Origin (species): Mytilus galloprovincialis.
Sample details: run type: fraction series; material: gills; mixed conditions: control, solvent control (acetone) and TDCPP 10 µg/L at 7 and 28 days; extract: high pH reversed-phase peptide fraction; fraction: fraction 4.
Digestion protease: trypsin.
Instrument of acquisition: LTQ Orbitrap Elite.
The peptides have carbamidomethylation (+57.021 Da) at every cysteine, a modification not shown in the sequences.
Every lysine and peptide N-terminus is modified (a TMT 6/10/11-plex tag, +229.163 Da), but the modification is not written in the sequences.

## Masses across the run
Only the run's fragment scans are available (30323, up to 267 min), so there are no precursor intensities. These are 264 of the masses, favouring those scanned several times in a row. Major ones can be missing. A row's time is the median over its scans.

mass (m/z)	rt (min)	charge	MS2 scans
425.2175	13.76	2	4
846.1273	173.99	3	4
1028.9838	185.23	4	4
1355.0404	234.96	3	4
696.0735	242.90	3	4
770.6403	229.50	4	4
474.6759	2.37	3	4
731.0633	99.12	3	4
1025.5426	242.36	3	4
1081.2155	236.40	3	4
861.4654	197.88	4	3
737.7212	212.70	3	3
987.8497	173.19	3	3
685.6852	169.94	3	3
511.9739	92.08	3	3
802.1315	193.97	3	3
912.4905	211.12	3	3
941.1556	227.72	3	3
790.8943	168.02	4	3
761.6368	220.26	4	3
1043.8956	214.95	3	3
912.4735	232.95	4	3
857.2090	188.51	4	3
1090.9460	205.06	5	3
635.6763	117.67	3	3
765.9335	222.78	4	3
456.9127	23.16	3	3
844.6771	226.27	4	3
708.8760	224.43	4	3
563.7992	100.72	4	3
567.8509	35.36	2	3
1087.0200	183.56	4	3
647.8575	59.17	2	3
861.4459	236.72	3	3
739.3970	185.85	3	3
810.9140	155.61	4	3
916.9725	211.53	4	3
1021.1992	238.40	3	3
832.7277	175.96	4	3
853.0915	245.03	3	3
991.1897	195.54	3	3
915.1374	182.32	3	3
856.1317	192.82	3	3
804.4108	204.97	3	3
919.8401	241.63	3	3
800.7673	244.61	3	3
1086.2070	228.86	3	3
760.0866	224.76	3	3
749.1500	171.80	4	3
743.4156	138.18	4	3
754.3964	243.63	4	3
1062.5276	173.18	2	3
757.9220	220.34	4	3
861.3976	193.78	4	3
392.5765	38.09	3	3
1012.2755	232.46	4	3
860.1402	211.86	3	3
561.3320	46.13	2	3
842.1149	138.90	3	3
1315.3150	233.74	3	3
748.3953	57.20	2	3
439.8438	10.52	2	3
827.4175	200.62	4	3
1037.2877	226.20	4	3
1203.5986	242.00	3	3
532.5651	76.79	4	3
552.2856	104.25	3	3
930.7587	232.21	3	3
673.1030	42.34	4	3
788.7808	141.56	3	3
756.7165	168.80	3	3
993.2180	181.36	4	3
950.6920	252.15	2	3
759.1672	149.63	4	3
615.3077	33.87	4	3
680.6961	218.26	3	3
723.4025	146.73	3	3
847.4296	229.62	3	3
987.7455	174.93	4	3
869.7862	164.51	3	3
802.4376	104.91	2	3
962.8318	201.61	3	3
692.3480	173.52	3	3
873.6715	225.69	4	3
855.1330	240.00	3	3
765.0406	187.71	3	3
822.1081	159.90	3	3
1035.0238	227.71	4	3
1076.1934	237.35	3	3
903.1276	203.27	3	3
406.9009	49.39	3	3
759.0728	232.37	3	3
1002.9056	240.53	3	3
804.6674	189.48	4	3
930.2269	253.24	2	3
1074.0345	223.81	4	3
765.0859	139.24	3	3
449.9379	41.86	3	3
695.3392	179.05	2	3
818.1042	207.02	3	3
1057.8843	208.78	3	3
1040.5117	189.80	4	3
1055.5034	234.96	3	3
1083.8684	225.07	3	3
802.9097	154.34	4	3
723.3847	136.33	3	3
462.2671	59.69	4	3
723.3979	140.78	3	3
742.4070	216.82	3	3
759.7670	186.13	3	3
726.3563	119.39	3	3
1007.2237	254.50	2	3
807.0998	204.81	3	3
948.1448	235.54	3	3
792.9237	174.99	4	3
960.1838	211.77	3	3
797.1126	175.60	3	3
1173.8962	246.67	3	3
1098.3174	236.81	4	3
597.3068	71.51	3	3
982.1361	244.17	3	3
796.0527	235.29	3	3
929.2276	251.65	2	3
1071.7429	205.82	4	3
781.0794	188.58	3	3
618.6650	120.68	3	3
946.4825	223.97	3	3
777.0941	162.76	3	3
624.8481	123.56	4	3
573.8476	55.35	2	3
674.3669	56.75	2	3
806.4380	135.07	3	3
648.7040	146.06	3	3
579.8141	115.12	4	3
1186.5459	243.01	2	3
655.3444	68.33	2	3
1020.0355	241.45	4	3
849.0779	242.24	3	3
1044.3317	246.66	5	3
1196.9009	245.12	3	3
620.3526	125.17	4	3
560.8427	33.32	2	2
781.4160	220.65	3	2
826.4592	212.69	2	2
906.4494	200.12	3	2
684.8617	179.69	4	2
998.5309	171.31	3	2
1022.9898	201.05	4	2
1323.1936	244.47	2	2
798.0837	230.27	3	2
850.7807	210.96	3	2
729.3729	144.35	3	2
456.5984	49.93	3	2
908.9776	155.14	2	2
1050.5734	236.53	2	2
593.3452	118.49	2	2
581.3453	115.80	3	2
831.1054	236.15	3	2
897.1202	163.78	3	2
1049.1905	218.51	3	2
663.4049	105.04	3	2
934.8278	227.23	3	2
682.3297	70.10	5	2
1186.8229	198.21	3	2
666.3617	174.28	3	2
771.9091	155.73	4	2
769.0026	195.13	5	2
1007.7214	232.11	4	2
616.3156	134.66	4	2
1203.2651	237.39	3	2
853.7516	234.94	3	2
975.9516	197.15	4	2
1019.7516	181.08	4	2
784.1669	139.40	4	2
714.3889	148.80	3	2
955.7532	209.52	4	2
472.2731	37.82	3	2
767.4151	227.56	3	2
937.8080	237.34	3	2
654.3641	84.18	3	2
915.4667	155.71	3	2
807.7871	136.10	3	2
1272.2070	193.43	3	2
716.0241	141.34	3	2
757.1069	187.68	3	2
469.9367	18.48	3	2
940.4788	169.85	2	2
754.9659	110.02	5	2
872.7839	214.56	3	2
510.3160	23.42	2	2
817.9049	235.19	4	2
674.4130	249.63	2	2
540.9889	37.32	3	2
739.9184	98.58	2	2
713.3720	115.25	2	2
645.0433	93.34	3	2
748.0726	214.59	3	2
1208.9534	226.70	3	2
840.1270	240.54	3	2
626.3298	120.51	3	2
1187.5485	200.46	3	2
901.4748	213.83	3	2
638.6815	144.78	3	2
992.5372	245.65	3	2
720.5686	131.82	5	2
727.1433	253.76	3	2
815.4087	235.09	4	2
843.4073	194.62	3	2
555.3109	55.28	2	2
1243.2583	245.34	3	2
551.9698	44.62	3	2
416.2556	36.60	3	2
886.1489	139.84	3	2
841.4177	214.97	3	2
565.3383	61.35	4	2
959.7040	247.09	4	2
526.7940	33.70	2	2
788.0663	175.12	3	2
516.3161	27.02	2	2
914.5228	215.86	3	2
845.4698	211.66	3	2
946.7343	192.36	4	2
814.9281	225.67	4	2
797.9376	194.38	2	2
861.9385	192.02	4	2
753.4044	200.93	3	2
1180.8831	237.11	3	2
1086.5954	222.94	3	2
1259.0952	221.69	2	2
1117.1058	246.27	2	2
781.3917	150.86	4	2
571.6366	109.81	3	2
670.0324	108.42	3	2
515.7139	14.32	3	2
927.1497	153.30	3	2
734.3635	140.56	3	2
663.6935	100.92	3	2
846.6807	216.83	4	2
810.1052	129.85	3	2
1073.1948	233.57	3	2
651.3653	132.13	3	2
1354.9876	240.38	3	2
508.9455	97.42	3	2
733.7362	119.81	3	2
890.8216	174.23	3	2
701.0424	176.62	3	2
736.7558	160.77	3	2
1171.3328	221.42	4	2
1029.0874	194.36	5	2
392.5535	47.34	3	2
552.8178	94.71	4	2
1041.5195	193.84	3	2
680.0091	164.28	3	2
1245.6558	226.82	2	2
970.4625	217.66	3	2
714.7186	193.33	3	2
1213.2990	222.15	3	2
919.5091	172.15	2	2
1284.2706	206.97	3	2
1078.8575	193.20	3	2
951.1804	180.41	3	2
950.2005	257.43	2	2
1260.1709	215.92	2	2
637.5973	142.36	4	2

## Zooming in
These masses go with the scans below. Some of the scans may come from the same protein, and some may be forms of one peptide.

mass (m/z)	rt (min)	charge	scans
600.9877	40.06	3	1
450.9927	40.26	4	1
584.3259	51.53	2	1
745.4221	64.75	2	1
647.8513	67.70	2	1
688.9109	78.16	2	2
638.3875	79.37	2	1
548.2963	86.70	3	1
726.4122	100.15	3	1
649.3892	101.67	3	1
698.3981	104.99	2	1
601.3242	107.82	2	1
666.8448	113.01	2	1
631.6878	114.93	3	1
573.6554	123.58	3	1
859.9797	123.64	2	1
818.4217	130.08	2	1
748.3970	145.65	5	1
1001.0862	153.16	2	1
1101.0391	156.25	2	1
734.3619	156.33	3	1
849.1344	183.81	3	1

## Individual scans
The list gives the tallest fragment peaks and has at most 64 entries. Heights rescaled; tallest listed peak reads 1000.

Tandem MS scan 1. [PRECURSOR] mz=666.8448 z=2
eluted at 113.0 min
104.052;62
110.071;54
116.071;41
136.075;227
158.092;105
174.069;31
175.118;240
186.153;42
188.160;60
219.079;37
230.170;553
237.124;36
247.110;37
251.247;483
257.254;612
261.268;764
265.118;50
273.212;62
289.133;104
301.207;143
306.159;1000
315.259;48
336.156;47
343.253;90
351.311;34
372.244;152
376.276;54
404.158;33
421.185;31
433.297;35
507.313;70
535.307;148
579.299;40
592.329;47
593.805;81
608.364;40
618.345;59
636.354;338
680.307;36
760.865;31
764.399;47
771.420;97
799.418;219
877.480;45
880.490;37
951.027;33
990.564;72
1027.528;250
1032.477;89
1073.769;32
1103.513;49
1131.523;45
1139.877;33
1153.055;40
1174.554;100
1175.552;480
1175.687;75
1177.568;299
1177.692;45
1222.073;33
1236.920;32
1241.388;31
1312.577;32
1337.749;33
Sequence: AAYTYIDMR (confidence 99%)
Fragment matches:
104.05  imm. M
136.08  imm. Y
158.09  y1-NH3+
175.12  y1+
230.17  cleaved tag
237.12  int YT-CO
265.12  int YT
273.21  a1+
289.13  y2-NH3+
301.21  b1+
306.16  y2+
336.16  int AYT
372.24  b2+
404.16  y3-NH3+
421.19  y3+
507.31  a3+
535.31  b3+
618.35  b4-H2O+
636.35  b4+
680.31  y5-NH3+
771.42  a5+
799.42  b5+
1027.53  b7+
1032.48  y8+

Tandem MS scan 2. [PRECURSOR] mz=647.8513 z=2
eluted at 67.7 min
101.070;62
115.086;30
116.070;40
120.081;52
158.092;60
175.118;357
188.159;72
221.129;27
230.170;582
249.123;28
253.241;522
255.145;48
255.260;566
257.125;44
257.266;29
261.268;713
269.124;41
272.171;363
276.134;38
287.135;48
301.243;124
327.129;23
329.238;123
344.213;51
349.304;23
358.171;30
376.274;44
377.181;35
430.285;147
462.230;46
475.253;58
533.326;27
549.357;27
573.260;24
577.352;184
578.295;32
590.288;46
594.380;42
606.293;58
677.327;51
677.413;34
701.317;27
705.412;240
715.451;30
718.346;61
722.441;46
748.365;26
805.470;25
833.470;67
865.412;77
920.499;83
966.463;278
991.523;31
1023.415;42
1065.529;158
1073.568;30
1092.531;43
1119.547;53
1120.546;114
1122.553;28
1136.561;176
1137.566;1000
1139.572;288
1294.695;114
Sequence: VTFQQSAER (confidence 99%)
Fragment matches:
101.07  imm. Q
120.08  imm. F
158.09  y1-NH3+
175.12  y1+
230.17  cleaved tag
287.14  y2-NH3+
301.24  a1+
329.24  b1+
358.17  y3-NH3+
377.18  int TFQ
430.29  b2+
462.23  y4+
549.36  a3+
573.26  y5-NH3+
577.35  b3+
590.29  y5+
677.41  a4+
701.32  y6-NH3+
705.41  b4+
718.35  y6+
805.47  a5+
833.47  b5+
865.41  y7+
920.50  b6+
966.46  y8+
1294.70  parent+

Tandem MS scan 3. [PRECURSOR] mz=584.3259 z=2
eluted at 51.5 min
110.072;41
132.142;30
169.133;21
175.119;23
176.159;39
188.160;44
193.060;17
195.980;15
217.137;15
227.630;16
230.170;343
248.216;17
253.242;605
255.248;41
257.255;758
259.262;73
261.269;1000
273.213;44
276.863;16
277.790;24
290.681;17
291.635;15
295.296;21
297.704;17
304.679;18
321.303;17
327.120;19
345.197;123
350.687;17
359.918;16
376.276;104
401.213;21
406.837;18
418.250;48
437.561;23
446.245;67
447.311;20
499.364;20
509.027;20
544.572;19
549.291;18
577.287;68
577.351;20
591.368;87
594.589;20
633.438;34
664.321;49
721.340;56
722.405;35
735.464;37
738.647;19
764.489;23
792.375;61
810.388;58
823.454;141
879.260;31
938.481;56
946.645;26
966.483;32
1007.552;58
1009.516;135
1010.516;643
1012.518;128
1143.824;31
Sequence: DTMSGAK (confidence 99%)
Fragment matches:
230.17  cleaved tag
345.20  b1+
376.28  y1+
418.25  a2+
446.25  b2+
447.31  y2+
549.29  a3+
577.29  b3+
591.37  y4+
664.32  b4+
721.34  b5+
722.41  y5+
792.38  b6+
823.45  y6+

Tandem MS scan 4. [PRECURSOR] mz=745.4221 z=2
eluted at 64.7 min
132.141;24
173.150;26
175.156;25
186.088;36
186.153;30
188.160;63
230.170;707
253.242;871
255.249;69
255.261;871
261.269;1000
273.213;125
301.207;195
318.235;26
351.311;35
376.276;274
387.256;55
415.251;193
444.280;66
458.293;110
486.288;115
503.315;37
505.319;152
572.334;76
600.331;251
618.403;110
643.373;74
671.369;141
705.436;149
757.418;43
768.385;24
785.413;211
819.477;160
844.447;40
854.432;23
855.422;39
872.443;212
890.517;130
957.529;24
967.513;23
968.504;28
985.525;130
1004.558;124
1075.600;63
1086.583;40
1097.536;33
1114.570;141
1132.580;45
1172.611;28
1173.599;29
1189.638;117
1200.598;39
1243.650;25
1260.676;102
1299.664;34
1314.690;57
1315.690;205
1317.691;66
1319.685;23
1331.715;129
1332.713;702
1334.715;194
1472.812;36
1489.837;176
Sequence: ANANANSLEK (confidence 99%)
Fragment matches:
230.17  cleaved tag
273.21  a1+
301.21  b1+
376.28  y1+
387.26  a2+
415.25  b2+
458.29  a3+
486.29  b3+
505.32  y2+
572.33  a4+
600.33  b4+
618.40  y3+
643.37  a5+
671.37  b5+
705.44  y4+
757.42  a6+
768.39  b6-NH3+
785.41  b6+
819.48  y5+
844.45  a7+
854.43  b7-H2O+
855.42  b7-NH3+
872.44  b7+
890.52  y6+
957.53  a8+
967.51  b8-H2O+
968.50  b8-NH3+
985.53  b8+
1004.56  y7+
1075.60  y8+
1097.54  b9-NH3+
1114.57  b9+
1172.61  y9-NH3+
1189.64  y9+
1489.84  parent+

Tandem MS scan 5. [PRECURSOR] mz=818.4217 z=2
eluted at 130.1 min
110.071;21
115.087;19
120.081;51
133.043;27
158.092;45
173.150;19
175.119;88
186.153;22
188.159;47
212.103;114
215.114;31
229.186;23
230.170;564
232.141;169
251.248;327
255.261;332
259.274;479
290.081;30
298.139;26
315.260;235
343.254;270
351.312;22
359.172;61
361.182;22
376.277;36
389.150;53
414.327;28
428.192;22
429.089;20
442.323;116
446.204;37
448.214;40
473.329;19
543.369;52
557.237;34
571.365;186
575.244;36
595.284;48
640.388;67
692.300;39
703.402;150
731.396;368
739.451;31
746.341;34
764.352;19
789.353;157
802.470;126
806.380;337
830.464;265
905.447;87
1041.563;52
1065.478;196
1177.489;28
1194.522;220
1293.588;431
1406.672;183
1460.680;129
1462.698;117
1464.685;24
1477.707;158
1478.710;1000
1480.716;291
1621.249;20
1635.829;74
Sequence: IVECVPNFSEGR (confidence 99%)
Fragment matches:
120.08  imm. F
133.04  imm. C(cam)
158.09  y1-NH3+
175.12  y1+
212.10  int PN
215.11  y2-NH3+
230.17  cleaved tag
232.14  y2+
290.08  int EC
315.26  a1+
343.25  b1+
359.17  int PNF
361.18  y3+
389.15  int VEC
414.33  a2+
442.32  b2+
446.20  int PNFS
448.21  y4+
543.37  a3+
571.37  b3+
575.24  int PNFSE
595.28  y5+
692.30  y6-NH3+
703.40  a4+
731.40  b4+
789.35  y7-NH3+
802.47  a5+
806.38  y7+
830.46  b5+
905.45  y8+
1041.56  b7+
1065.48  y9+
1177.49  y10-NH3+
1194.52  y10+
1293.59  y11+
1635.83  parent+

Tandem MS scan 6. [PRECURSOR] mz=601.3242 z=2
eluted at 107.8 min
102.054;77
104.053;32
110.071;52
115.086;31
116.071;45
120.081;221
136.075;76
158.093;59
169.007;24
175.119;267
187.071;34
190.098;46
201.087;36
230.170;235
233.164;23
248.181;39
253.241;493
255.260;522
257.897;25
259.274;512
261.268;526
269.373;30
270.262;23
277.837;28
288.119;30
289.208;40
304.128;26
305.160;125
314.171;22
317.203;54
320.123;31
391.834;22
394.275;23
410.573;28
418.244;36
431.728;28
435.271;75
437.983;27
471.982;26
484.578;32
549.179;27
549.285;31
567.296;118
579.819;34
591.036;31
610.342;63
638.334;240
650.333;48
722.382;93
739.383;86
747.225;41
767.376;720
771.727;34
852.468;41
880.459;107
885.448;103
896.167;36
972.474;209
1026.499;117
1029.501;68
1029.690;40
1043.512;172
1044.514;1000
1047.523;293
Sequence: SYSAELFR (confidence 99%)
Fragment matches:
102.05  imm. E
120.08  imm. F
136.08  imm. Y
158.09  y1-NH3+
175.12  y1+
230.17  cleaved tag
288.12  int SAE
289.21  a1+
305.16  y2-NH3+
314.17  int AEL
317.20  b1+
418.24  y3-NH3+
435.27  y3+
549.29  b3-H2O+
567.30  b3+
610.34  a4+
638.33  b4+
722.38  y6+
739.38  a5+
767.38  b5+
852.47  a6+
880.46  b6+
885.45  y7+

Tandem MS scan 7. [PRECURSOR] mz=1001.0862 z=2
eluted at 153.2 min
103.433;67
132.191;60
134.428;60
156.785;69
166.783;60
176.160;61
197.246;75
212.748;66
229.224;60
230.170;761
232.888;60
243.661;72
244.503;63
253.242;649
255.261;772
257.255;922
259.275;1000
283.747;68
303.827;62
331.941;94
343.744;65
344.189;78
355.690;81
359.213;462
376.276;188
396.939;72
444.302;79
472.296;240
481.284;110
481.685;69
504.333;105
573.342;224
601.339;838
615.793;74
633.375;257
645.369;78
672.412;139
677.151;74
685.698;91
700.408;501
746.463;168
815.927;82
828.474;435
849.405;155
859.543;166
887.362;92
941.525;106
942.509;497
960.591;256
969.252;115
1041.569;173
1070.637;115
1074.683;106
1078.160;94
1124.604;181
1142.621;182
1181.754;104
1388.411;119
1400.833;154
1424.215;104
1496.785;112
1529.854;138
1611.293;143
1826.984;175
Sequence: ELEVQNVTLLEQK (confidence 99%)
Fragment matches:
230.17  cleaved tag
359.21  b1+
376.28  y1+
444.30  a2+
472.30  b2+
504.33  y2+
573.34  a3+
601.34  b3+
633.38  y3+
672.41  a4+
700.41  b4+
746.46  y4+
828.47  b5+
859.54  y5+
942.51  b6+
960.59  y6+
1041.57  b7+
1124.60  b8-H2O+
1142.62  b8+
1400.83  y10+

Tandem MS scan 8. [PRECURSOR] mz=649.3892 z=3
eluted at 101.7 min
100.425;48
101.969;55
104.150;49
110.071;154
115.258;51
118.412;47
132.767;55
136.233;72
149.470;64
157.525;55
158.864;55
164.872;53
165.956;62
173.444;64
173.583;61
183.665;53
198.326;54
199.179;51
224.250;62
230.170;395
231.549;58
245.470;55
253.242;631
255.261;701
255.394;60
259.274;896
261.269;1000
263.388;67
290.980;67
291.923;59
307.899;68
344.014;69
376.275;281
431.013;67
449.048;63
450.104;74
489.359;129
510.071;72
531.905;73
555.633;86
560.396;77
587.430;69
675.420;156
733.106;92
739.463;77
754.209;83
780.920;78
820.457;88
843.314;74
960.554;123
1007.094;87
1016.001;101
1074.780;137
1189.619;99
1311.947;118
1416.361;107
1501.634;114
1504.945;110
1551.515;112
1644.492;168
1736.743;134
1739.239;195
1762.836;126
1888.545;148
Sequence: KAVNDGLDDALK (confidence 90%)
Fragment matches:
230.17  cleaved tag
376.28  y1+
489.36  y2+
560.40  y3+
587.43  b1+
675.42  y4+
960.55  y7+
1189.62  y9+

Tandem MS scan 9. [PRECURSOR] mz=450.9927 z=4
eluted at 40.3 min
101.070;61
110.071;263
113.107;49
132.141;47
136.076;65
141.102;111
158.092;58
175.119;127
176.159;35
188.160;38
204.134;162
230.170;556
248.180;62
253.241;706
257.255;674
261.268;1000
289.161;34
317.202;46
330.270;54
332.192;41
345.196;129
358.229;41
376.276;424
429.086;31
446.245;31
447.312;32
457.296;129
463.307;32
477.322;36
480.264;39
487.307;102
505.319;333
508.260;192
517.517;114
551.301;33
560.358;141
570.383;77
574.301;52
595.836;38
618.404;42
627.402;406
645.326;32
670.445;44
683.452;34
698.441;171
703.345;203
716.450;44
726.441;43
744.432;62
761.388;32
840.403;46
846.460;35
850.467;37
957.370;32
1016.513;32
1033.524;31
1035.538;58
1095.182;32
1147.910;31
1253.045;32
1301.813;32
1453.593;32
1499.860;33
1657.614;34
Sequence: SEQEHSQQIEK (confidence 99%)
Fragment matches:
101.07  imm. Q
110.07  imm. H
230.17  cleaved tag
317.20  b1+
376.28  y1+
446.25  b2+
487.31  y2-H2O+
505.32  y2+
574.30  b3+
618.40  y3+
703.35  b4+
840.40  b5+

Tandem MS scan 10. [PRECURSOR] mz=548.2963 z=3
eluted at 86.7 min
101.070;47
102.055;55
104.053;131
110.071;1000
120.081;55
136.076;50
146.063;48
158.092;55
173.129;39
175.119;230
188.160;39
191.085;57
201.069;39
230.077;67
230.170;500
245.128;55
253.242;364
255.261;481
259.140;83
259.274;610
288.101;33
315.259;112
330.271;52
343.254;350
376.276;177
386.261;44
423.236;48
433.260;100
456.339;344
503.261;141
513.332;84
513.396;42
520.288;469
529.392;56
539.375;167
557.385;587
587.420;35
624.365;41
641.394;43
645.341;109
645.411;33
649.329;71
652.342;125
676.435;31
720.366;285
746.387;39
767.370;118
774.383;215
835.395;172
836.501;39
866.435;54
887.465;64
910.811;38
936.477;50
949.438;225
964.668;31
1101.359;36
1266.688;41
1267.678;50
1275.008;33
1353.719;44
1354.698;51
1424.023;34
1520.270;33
Sequence: IITHNDAEPFTR (confidence 99%)
Fragment matches:
102.06  imm. E
110.07  imm. H
120.08  imm. F
158.09  y1-NH3+
175.12  y1+
230.08  int ND
230.17  cleaved tag
245.13  int PF
259.14  y2-NH3+
315.26  a1+
343.25  b1+
423.24  y3+
456.34  b2+
503.26  y4-NH3+
520.29  y4+
529.39  a3+
539.38  b3-H2O+
557.39  b3+
649.33  y5+
676.44  b4-H2O+
720.37  y6+
835.40  y7+
949.44  y8+

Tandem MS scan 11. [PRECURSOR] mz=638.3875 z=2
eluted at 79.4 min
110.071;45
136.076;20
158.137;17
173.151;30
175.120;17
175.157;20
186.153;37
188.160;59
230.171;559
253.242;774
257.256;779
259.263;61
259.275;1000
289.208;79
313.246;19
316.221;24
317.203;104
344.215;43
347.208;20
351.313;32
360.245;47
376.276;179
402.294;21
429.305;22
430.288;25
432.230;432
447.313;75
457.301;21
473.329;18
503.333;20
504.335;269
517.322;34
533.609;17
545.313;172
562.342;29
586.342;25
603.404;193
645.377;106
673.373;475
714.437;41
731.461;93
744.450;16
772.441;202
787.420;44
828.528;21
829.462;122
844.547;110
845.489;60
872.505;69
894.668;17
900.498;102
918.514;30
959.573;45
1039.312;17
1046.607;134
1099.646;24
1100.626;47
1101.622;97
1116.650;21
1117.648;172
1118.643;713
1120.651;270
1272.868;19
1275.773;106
Sequence: SDLQVGAK (confidence 99%)
Fragment matches:
230.17  cleaved tag
289.21  a1+
317.20  b1+
376.28  y1+
429.31  y2-H2O+
430.29  y2-NH3+
432.23  b2+
447.31  y2+
504.34  y3+
517.32  a3+
545.31  b3+
603.40  y4+
645.38  a4+
673.37  b4+
714.44  y5-NH3+
731.46  y5+
744.45  a5+
772.44  b5+
829.46  b6+
844.55  y6+
872.51  a7+
900.50  b7+
959.57  y7+
1275.77  parent+

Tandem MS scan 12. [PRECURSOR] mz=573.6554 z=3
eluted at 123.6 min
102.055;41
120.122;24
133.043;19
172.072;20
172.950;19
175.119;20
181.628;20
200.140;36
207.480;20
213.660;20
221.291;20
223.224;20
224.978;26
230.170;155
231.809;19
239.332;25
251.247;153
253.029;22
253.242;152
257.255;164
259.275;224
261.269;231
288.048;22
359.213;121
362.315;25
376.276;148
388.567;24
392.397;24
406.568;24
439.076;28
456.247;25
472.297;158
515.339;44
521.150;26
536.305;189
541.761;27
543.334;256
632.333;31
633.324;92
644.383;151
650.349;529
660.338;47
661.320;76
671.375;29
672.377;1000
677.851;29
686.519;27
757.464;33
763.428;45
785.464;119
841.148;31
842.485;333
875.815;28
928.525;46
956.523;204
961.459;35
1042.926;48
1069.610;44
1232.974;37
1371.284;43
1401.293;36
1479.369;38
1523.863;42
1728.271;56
Sequence: ELAEIGNINCK (confidence 99%)
Fragment matches:
102.06  imm. E
133.04  imm. C(cam)
172.07  int GN
230.17  cleaved tag
359.21  b1+
376.28  y1+
472.30  b2+
515.34  a3+
536.31  y2+
543.33  b3+
633.32  y3-NH3+
644.38  a4+
650.35  y3+
672.38  b4+
757.46  a5+
763.43  y4+
785.46  b5+
842.49  b6+
928.53  a7+
956.52  b7+
1069.61  b8+

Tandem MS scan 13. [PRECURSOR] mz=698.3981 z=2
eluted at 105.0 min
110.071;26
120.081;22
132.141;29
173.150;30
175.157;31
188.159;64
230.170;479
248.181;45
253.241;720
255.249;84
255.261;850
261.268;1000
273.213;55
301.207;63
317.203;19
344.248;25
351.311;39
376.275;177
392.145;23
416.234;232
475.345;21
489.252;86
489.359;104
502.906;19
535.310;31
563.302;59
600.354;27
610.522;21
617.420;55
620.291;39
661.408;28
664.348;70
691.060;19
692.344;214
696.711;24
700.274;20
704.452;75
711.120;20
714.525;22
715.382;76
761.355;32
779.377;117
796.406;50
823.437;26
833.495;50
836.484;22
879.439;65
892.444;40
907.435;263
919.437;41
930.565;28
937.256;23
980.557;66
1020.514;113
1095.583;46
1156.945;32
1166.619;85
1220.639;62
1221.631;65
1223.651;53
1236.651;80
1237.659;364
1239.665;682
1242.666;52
Sequence: ADFESQIK (confidence 99%)
Fragment matches:
120.08  imm. F
230.17  cleaved tag
273.21  a1+
301.21  b1+
376.28  y1+
392.15  int DFE
416.23  b2+
489.36  y2+
535.31  a3+
563.30  b3+
617.42  y3+
664.35  a4+
692.34  b4+
704.45  y4+
779.38  b5+
833.50  y5+
879.44  a6+
907.44  b6+
980.56  y6+
1020.51  b7+
1095.58  y7+

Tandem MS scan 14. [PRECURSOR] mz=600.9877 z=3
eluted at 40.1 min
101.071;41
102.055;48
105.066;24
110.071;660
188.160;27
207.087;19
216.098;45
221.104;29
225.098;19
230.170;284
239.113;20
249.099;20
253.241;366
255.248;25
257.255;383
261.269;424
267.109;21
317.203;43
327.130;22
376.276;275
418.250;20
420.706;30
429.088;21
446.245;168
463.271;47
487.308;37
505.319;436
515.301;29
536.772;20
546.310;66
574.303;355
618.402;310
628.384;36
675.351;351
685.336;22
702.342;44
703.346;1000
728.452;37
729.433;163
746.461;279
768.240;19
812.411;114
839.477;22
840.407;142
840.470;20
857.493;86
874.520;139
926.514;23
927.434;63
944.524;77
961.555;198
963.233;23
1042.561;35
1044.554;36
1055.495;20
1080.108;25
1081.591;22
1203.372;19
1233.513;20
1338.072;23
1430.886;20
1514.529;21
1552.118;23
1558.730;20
The same neutral mass as scan 9, in a different charge state and at about the same time. Shared peaks include scan 9's b1+, b2+, b3+, b4+, b5+, y1+, y2+ and y3+.
Sequence: SEQEHSQQIEK (confidence 99%)
Fragment matches:
101.07  imm. Q
102.06  imm. E
110.07  imm. H
207.09  int HS-H2O
216.10  int SQ
225.10  int HS
230.17  cleaved tag
239.11  int EH-CO
249.10  int EH-H2O
267.11  int EH
317.20  b1+
376.28  y1+
418.25  a2+
420.71  b5++
446.25  b2+
487.31  y2-H2O+
505.32  y2+
546.31  a3+
574.30  b3+
618.40  y3+
675.35  a4+
685.34  b4-H2O+
703.35  b4+
728.45  y4-H2O+
729.43  y4-NH3+
746.46  y4+
812.41  a5+
840.41  b5+
857.49  y5-NH3+
874.52  y5+
927.43  b6+
944.52  y6-NH3+
961.56  y6+
1055.50  b7+
1081.59  y7-NH3+

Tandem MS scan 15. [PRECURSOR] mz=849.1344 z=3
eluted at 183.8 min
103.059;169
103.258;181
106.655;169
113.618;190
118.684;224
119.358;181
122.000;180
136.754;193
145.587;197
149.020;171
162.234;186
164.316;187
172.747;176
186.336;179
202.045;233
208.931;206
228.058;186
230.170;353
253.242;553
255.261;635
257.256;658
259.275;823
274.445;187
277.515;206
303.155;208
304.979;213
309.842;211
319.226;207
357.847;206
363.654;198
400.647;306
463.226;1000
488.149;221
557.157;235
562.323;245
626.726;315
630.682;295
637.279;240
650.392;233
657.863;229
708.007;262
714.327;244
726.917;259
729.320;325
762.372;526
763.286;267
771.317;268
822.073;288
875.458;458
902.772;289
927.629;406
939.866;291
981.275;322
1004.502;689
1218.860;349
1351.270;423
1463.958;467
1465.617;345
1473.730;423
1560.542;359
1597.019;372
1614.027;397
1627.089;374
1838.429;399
Sequence: KLEQDINELEIALDSSNR (confidence 90%)
Fragment matches:
230.17  cleaved tag
463.23  y4+
650.39  b7++
762.37  y7+
875.46  y8+
1004.50  y9+

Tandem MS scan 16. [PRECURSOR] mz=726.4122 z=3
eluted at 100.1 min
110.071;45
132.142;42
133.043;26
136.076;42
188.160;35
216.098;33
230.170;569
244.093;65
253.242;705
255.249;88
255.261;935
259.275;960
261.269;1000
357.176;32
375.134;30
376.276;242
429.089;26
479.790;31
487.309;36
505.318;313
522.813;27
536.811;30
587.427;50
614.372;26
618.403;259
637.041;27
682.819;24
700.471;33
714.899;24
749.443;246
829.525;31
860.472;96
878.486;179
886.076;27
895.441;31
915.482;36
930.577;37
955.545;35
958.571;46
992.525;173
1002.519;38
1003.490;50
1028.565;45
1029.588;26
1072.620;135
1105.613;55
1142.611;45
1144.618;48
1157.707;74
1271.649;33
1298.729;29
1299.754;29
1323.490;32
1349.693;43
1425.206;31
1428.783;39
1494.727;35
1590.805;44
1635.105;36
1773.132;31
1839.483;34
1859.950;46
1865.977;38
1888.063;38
Sequence: KNQENLNEMIEK (confidence 99%)
Fragment matches:
230.17  cleaved tag
357.18  int ENL
375.13  int NEM
376.28  y1+
479.79  b4++
487.31  y2-H2O+
505.32  y2+
536.81  b5++
587.43  b1+
618.40  y3+
714.90  b8++
749.44  y4+
829.53  b3+
860.47  y5-H2O+
878.49  y5+
930.58  a4+
958.57  b4+
992.53  y6+
1072.62  b5+
1105.61  y7+
1299.75  b7+
1428.78  b8+
1590.81  y11+

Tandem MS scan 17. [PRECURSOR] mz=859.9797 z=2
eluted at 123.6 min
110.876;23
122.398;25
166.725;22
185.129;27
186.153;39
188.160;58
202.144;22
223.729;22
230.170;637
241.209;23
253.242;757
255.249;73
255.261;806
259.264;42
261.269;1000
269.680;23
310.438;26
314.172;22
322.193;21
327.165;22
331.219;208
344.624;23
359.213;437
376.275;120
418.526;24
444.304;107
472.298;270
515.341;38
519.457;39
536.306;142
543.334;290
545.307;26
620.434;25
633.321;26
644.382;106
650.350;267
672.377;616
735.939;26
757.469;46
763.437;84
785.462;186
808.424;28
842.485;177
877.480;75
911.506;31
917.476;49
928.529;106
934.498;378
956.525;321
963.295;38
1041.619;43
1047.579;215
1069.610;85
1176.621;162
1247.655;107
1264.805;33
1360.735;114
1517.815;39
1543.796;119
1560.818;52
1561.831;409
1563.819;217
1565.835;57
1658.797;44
The same neutral mass as scan 12, in a different charge state and at about the same time. The peaks in common include that scan's b5+, b6+, b7+, b8+, y1+, y2+, y3+ and y4+.
Sequence: ELAEIGNINCK (confidence 99%)
Fragment matches:
185.13  int LA
230.17  cleaved tag
314.17  int LAE
331.22  a1+
359.21  b1+
376.28  y1+
444.30  a2+
472.30  b2+
515.34  a3+
536.31  y2+
543.33  b3+
633.32  y3-NH3+
644.38  a4+
650.35  y3+
672.38  b4+
757.47  a5+
763.44  y4+
785.46  b5+
842.49  b6+
877.48  y5+
917.48  y6-NH3+
928.53  a7+
934.50  y6+
956.53  b7+
1041.62  a8+
1047.58  y7+
1069.61  b8+
1176.62  y8+
1247.66  y9+
1360.74  y10+

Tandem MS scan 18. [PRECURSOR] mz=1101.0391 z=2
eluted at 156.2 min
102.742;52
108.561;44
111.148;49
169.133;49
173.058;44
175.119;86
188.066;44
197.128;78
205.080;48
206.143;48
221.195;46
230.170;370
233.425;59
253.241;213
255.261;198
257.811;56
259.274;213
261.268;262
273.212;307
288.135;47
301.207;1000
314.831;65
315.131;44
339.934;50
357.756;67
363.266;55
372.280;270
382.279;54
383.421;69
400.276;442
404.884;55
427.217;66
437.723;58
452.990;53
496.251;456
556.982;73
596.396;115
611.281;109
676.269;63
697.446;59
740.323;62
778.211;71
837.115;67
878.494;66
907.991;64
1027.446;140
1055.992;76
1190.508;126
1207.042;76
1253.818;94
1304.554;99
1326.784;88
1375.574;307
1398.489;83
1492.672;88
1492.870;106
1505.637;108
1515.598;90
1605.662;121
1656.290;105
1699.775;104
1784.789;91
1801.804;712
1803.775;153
Sequence: AVPVTEANYTWEDFSSR (confidence 99%)
Fragment matches:
169.13  int VP-CO
175.12  y1+
197.13  int VP
230.17  cleaved tag
273.21  a1+
288.14  int TW
301.21  b1+
315.13  int EAN
372.28  a2+
400.28  b2+
427.22  int PVTE
496.25  y4+
596.40  b4+
611.28  y5+
697.45  b5+
740.32  y6+
1027.45  y8+
1190.51  y9+
1304.55  y10+
1784.79  y15-NH3+
1801.80  y15+

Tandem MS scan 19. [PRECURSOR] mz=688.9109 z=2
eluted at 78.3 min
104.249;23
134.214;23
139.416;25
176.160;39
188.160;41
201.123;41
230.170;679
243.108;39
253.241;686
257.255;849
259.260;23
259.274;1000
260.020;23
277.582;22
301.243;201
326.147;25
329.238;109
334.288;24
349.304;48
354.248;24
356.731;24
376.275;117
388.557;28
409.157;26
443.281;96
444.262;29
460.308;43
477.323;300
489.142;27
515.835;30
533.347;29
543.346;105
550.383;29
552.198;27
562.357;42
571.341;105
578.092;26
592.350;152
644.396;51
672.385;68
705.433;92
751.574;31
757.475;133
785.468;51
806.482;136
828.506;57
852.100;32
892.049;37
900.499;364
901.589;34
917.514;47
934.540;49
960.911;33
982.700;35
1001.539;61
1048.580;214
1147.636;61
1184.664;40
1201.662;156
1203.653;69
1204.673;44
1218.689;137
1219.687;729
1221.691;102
Sequence: VNQTLDTK (confidence 99%)
Fragment matches:
230.17  cleaved tag
301.24  a1+
329.24  b1+
376.28  y1+
443.28  b2+
477.32  y2+
543.35  a3+
571.34  b3+
592.35  y3+
644.40  a4+
672.39  b4+
705.43  y4+
757.48  a5+
785.47  b5+
806.48  y5+
900.50  b6+
917.51  y6-NH3+
934.54  y6+
1001.54  b7+
1048.58  y7+

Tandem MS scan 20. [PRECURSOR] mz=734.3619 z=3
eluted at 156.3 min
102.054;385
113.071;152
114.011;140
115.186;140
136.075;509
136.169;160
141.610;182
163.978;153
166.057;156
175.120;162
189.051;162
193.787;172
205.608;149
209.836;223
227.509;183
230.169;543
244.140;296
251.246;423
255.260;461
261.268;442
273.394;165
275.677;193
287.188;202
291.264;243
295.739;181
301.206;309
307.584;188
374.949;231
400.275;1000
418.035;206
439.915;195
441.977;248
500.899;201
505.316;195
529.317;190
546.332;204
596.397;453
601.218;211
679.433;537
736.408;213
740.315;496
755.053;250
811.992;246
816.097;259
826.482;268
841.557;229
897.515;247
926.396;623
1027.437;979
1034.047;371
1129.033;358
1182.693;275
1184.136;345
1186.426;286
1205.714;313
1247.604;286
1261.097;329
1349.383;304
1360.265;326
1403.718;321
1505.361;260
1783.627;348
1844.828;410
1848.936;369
Same neutral mass as scan 18, at another charge and at about the same time. Recurring here: scan 18's b1+, b2+, b4+, y1+, y6+ and y8+.
Sequence: AVPVTEANYTWEDFSSR (confidence 99%)
Fragment matches:
102.05  imm. E
136.08  imm. Y
175.12  y1+
230.17  cleaved tag
244.14  y2-H2O+
301.21  b1+
400.28  b2+
596.40  b4+
679.43  b5-H2O+
740.32  y6+
826.48  b6+
897.52  b7+
926.40  y7+
1027.44  y8+

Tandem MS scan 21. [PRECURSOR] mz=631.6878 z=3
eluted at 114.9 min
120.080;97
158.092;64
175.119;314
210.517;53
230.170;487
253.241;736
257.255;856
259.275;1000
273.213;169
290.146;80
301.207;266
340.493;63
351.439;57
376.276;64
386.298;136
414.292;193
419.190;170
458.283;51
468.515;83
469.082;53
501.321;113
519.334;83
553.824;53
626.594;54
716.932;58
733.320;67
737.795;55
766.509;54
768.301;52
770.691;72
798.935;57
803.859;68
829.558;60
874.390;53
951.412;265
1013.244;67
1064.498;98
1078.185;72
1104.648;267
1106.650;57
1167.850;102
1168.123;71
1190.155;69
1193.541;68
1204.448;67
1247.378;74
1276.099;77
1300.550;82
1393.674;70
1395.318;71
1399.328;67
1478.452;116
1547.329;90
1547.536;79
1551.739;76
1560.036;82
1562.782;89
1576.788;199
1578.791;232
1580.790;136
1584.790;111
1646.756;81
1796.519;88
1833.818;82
Sequence: LKEIAFQADEDR (confidence 90%)
Fragment matches:
120.08  imm. F
158.09  y1-NH3+
175.12  y1+
230.17  cleaved tag
290.15  y2+
419.19  y3+
733.32  y6+
829.56  b3+
951.41  y8+
1064.50  y9+
1193.54  y10+

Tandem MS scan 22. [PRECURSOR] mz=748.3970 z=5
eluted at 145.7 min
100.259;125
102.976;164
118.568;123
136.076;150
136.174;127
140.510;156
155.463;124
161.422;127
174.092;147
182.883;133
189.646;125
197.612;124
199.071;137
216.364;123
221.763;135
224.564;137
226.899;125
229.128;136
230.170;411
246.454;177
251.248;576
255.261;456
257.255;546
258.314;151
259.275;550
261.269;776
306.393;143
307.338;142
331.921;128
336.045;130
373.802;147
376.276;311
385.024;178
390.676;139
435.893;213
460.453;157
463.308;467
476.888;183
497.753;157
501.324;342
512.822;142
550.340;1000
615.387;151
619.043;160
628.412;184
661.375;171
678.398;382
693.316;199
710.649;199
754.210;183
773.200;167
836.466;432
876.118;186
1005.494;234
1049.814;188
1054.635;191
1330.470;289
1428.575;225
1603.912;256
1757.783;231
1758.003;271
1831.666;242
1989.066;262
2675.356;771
Sequence: KGAENELFEANDRVNELSAEVQSAQSSK (confidence 60%)
Fragment matches:
230.17  cleaved tag
376.28  y1+
463.31  y2+
550.34  y3+
661.38  y4-NH3+
678.40  y4+
836.47  y6+
2675.36  b20+

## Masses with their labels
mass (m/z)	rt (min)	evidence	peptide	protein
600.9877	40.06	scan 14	SEQEHSQQIEK	MHC
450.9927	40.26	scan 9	SEQEHSQQIEK	MHC
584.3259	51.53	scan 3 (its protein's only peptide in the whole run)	DTMSGAK	Nicastrin (A0A8B6DPC2) (rests on one peptide)
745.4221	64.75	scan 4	ANANANSLEK	MHC
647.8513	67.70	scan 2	VTFQQSAER	MHC
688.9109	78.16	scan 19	VNQTLDTK	MHC
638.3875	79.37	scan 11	SDLQVGAK	Formimidoyltransferase-cyclodeaminase (A0A8B6BG81)
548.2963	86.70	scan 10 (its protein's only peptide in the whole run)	IITHNDAEPFTR	Ubiquitin carboxyl-terminal hydrolase 7 (A0A8B6CAT0) (rests on one peptide)
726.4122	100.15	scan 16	KNQENLNEMIEK	MHC
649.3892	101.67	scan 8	KAVNDGLDDALK	Tetraspanin (A0A8B6CPR0)
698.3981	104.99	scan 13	ADFESQIK	MHC
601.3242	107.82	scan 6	SYSAELFR	MHC
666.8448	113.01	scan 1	AAYTYIDMR	Formimidoyltransferase-cyclodeaminase (A0A8B6BG81)
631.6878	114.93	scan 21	LKEIAFQADEDR	MHC
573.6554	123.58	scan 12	ELAEIGNINCK	Formimidoyltransferase-cyclodeaminase (A0A8B6BG81)
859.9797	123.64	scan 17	ELAEIGNINCK	Formimidoyltransferase-cyclodeaminase (A0A8B6BG81)
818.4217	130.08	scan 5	IVECVPNFSEGR	Formimidoyltransferase-cyclodeaminase (A0A8B6BG81)
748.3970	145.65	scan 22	KGAENELFEANDRVNELSAEVQSAQSSK (uncertain)	MHC, if the peptide is right
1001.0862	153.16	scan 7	ELEVQNVTLLEQK	MHC
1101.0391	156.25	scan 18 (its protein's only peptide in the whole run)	AVPVTEANYTWEDFSSR	Uncharacterized protein (A0A3L5TT80) (rests on one peptide)
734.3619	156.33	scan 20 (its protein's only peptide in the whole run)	AVPVTEANYTWEDFSSR	Uncharacterized protein (A0A3L5TT80) (rests on one peptide)
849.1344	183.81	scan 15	KLEQDINELEIALDSSNR	MHC

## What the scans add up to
- Scans 1, 5, 11, 12 and 17: 4 peptides of Formimidoyltransferase-cyclodeaminase (MGAL_10B006279, A0A8B6BG81). These scans cover residues 4-15, 68-76 and 506-524 of its 580 residues.
- Scans 2, 4, 6, 7, 9, 13, 14, 15, 16, 19 and 21: 10 peptides of Myosin heavy chain (MHC, Q9U0S7). These scans cover residues 40-48, 210-217, 636-648, 677-684, 1199-1208, 1240-1247, 1381-1398, 1535-1545 and 1611-1634 of its 1705 residues. Scan 22 may belong here too.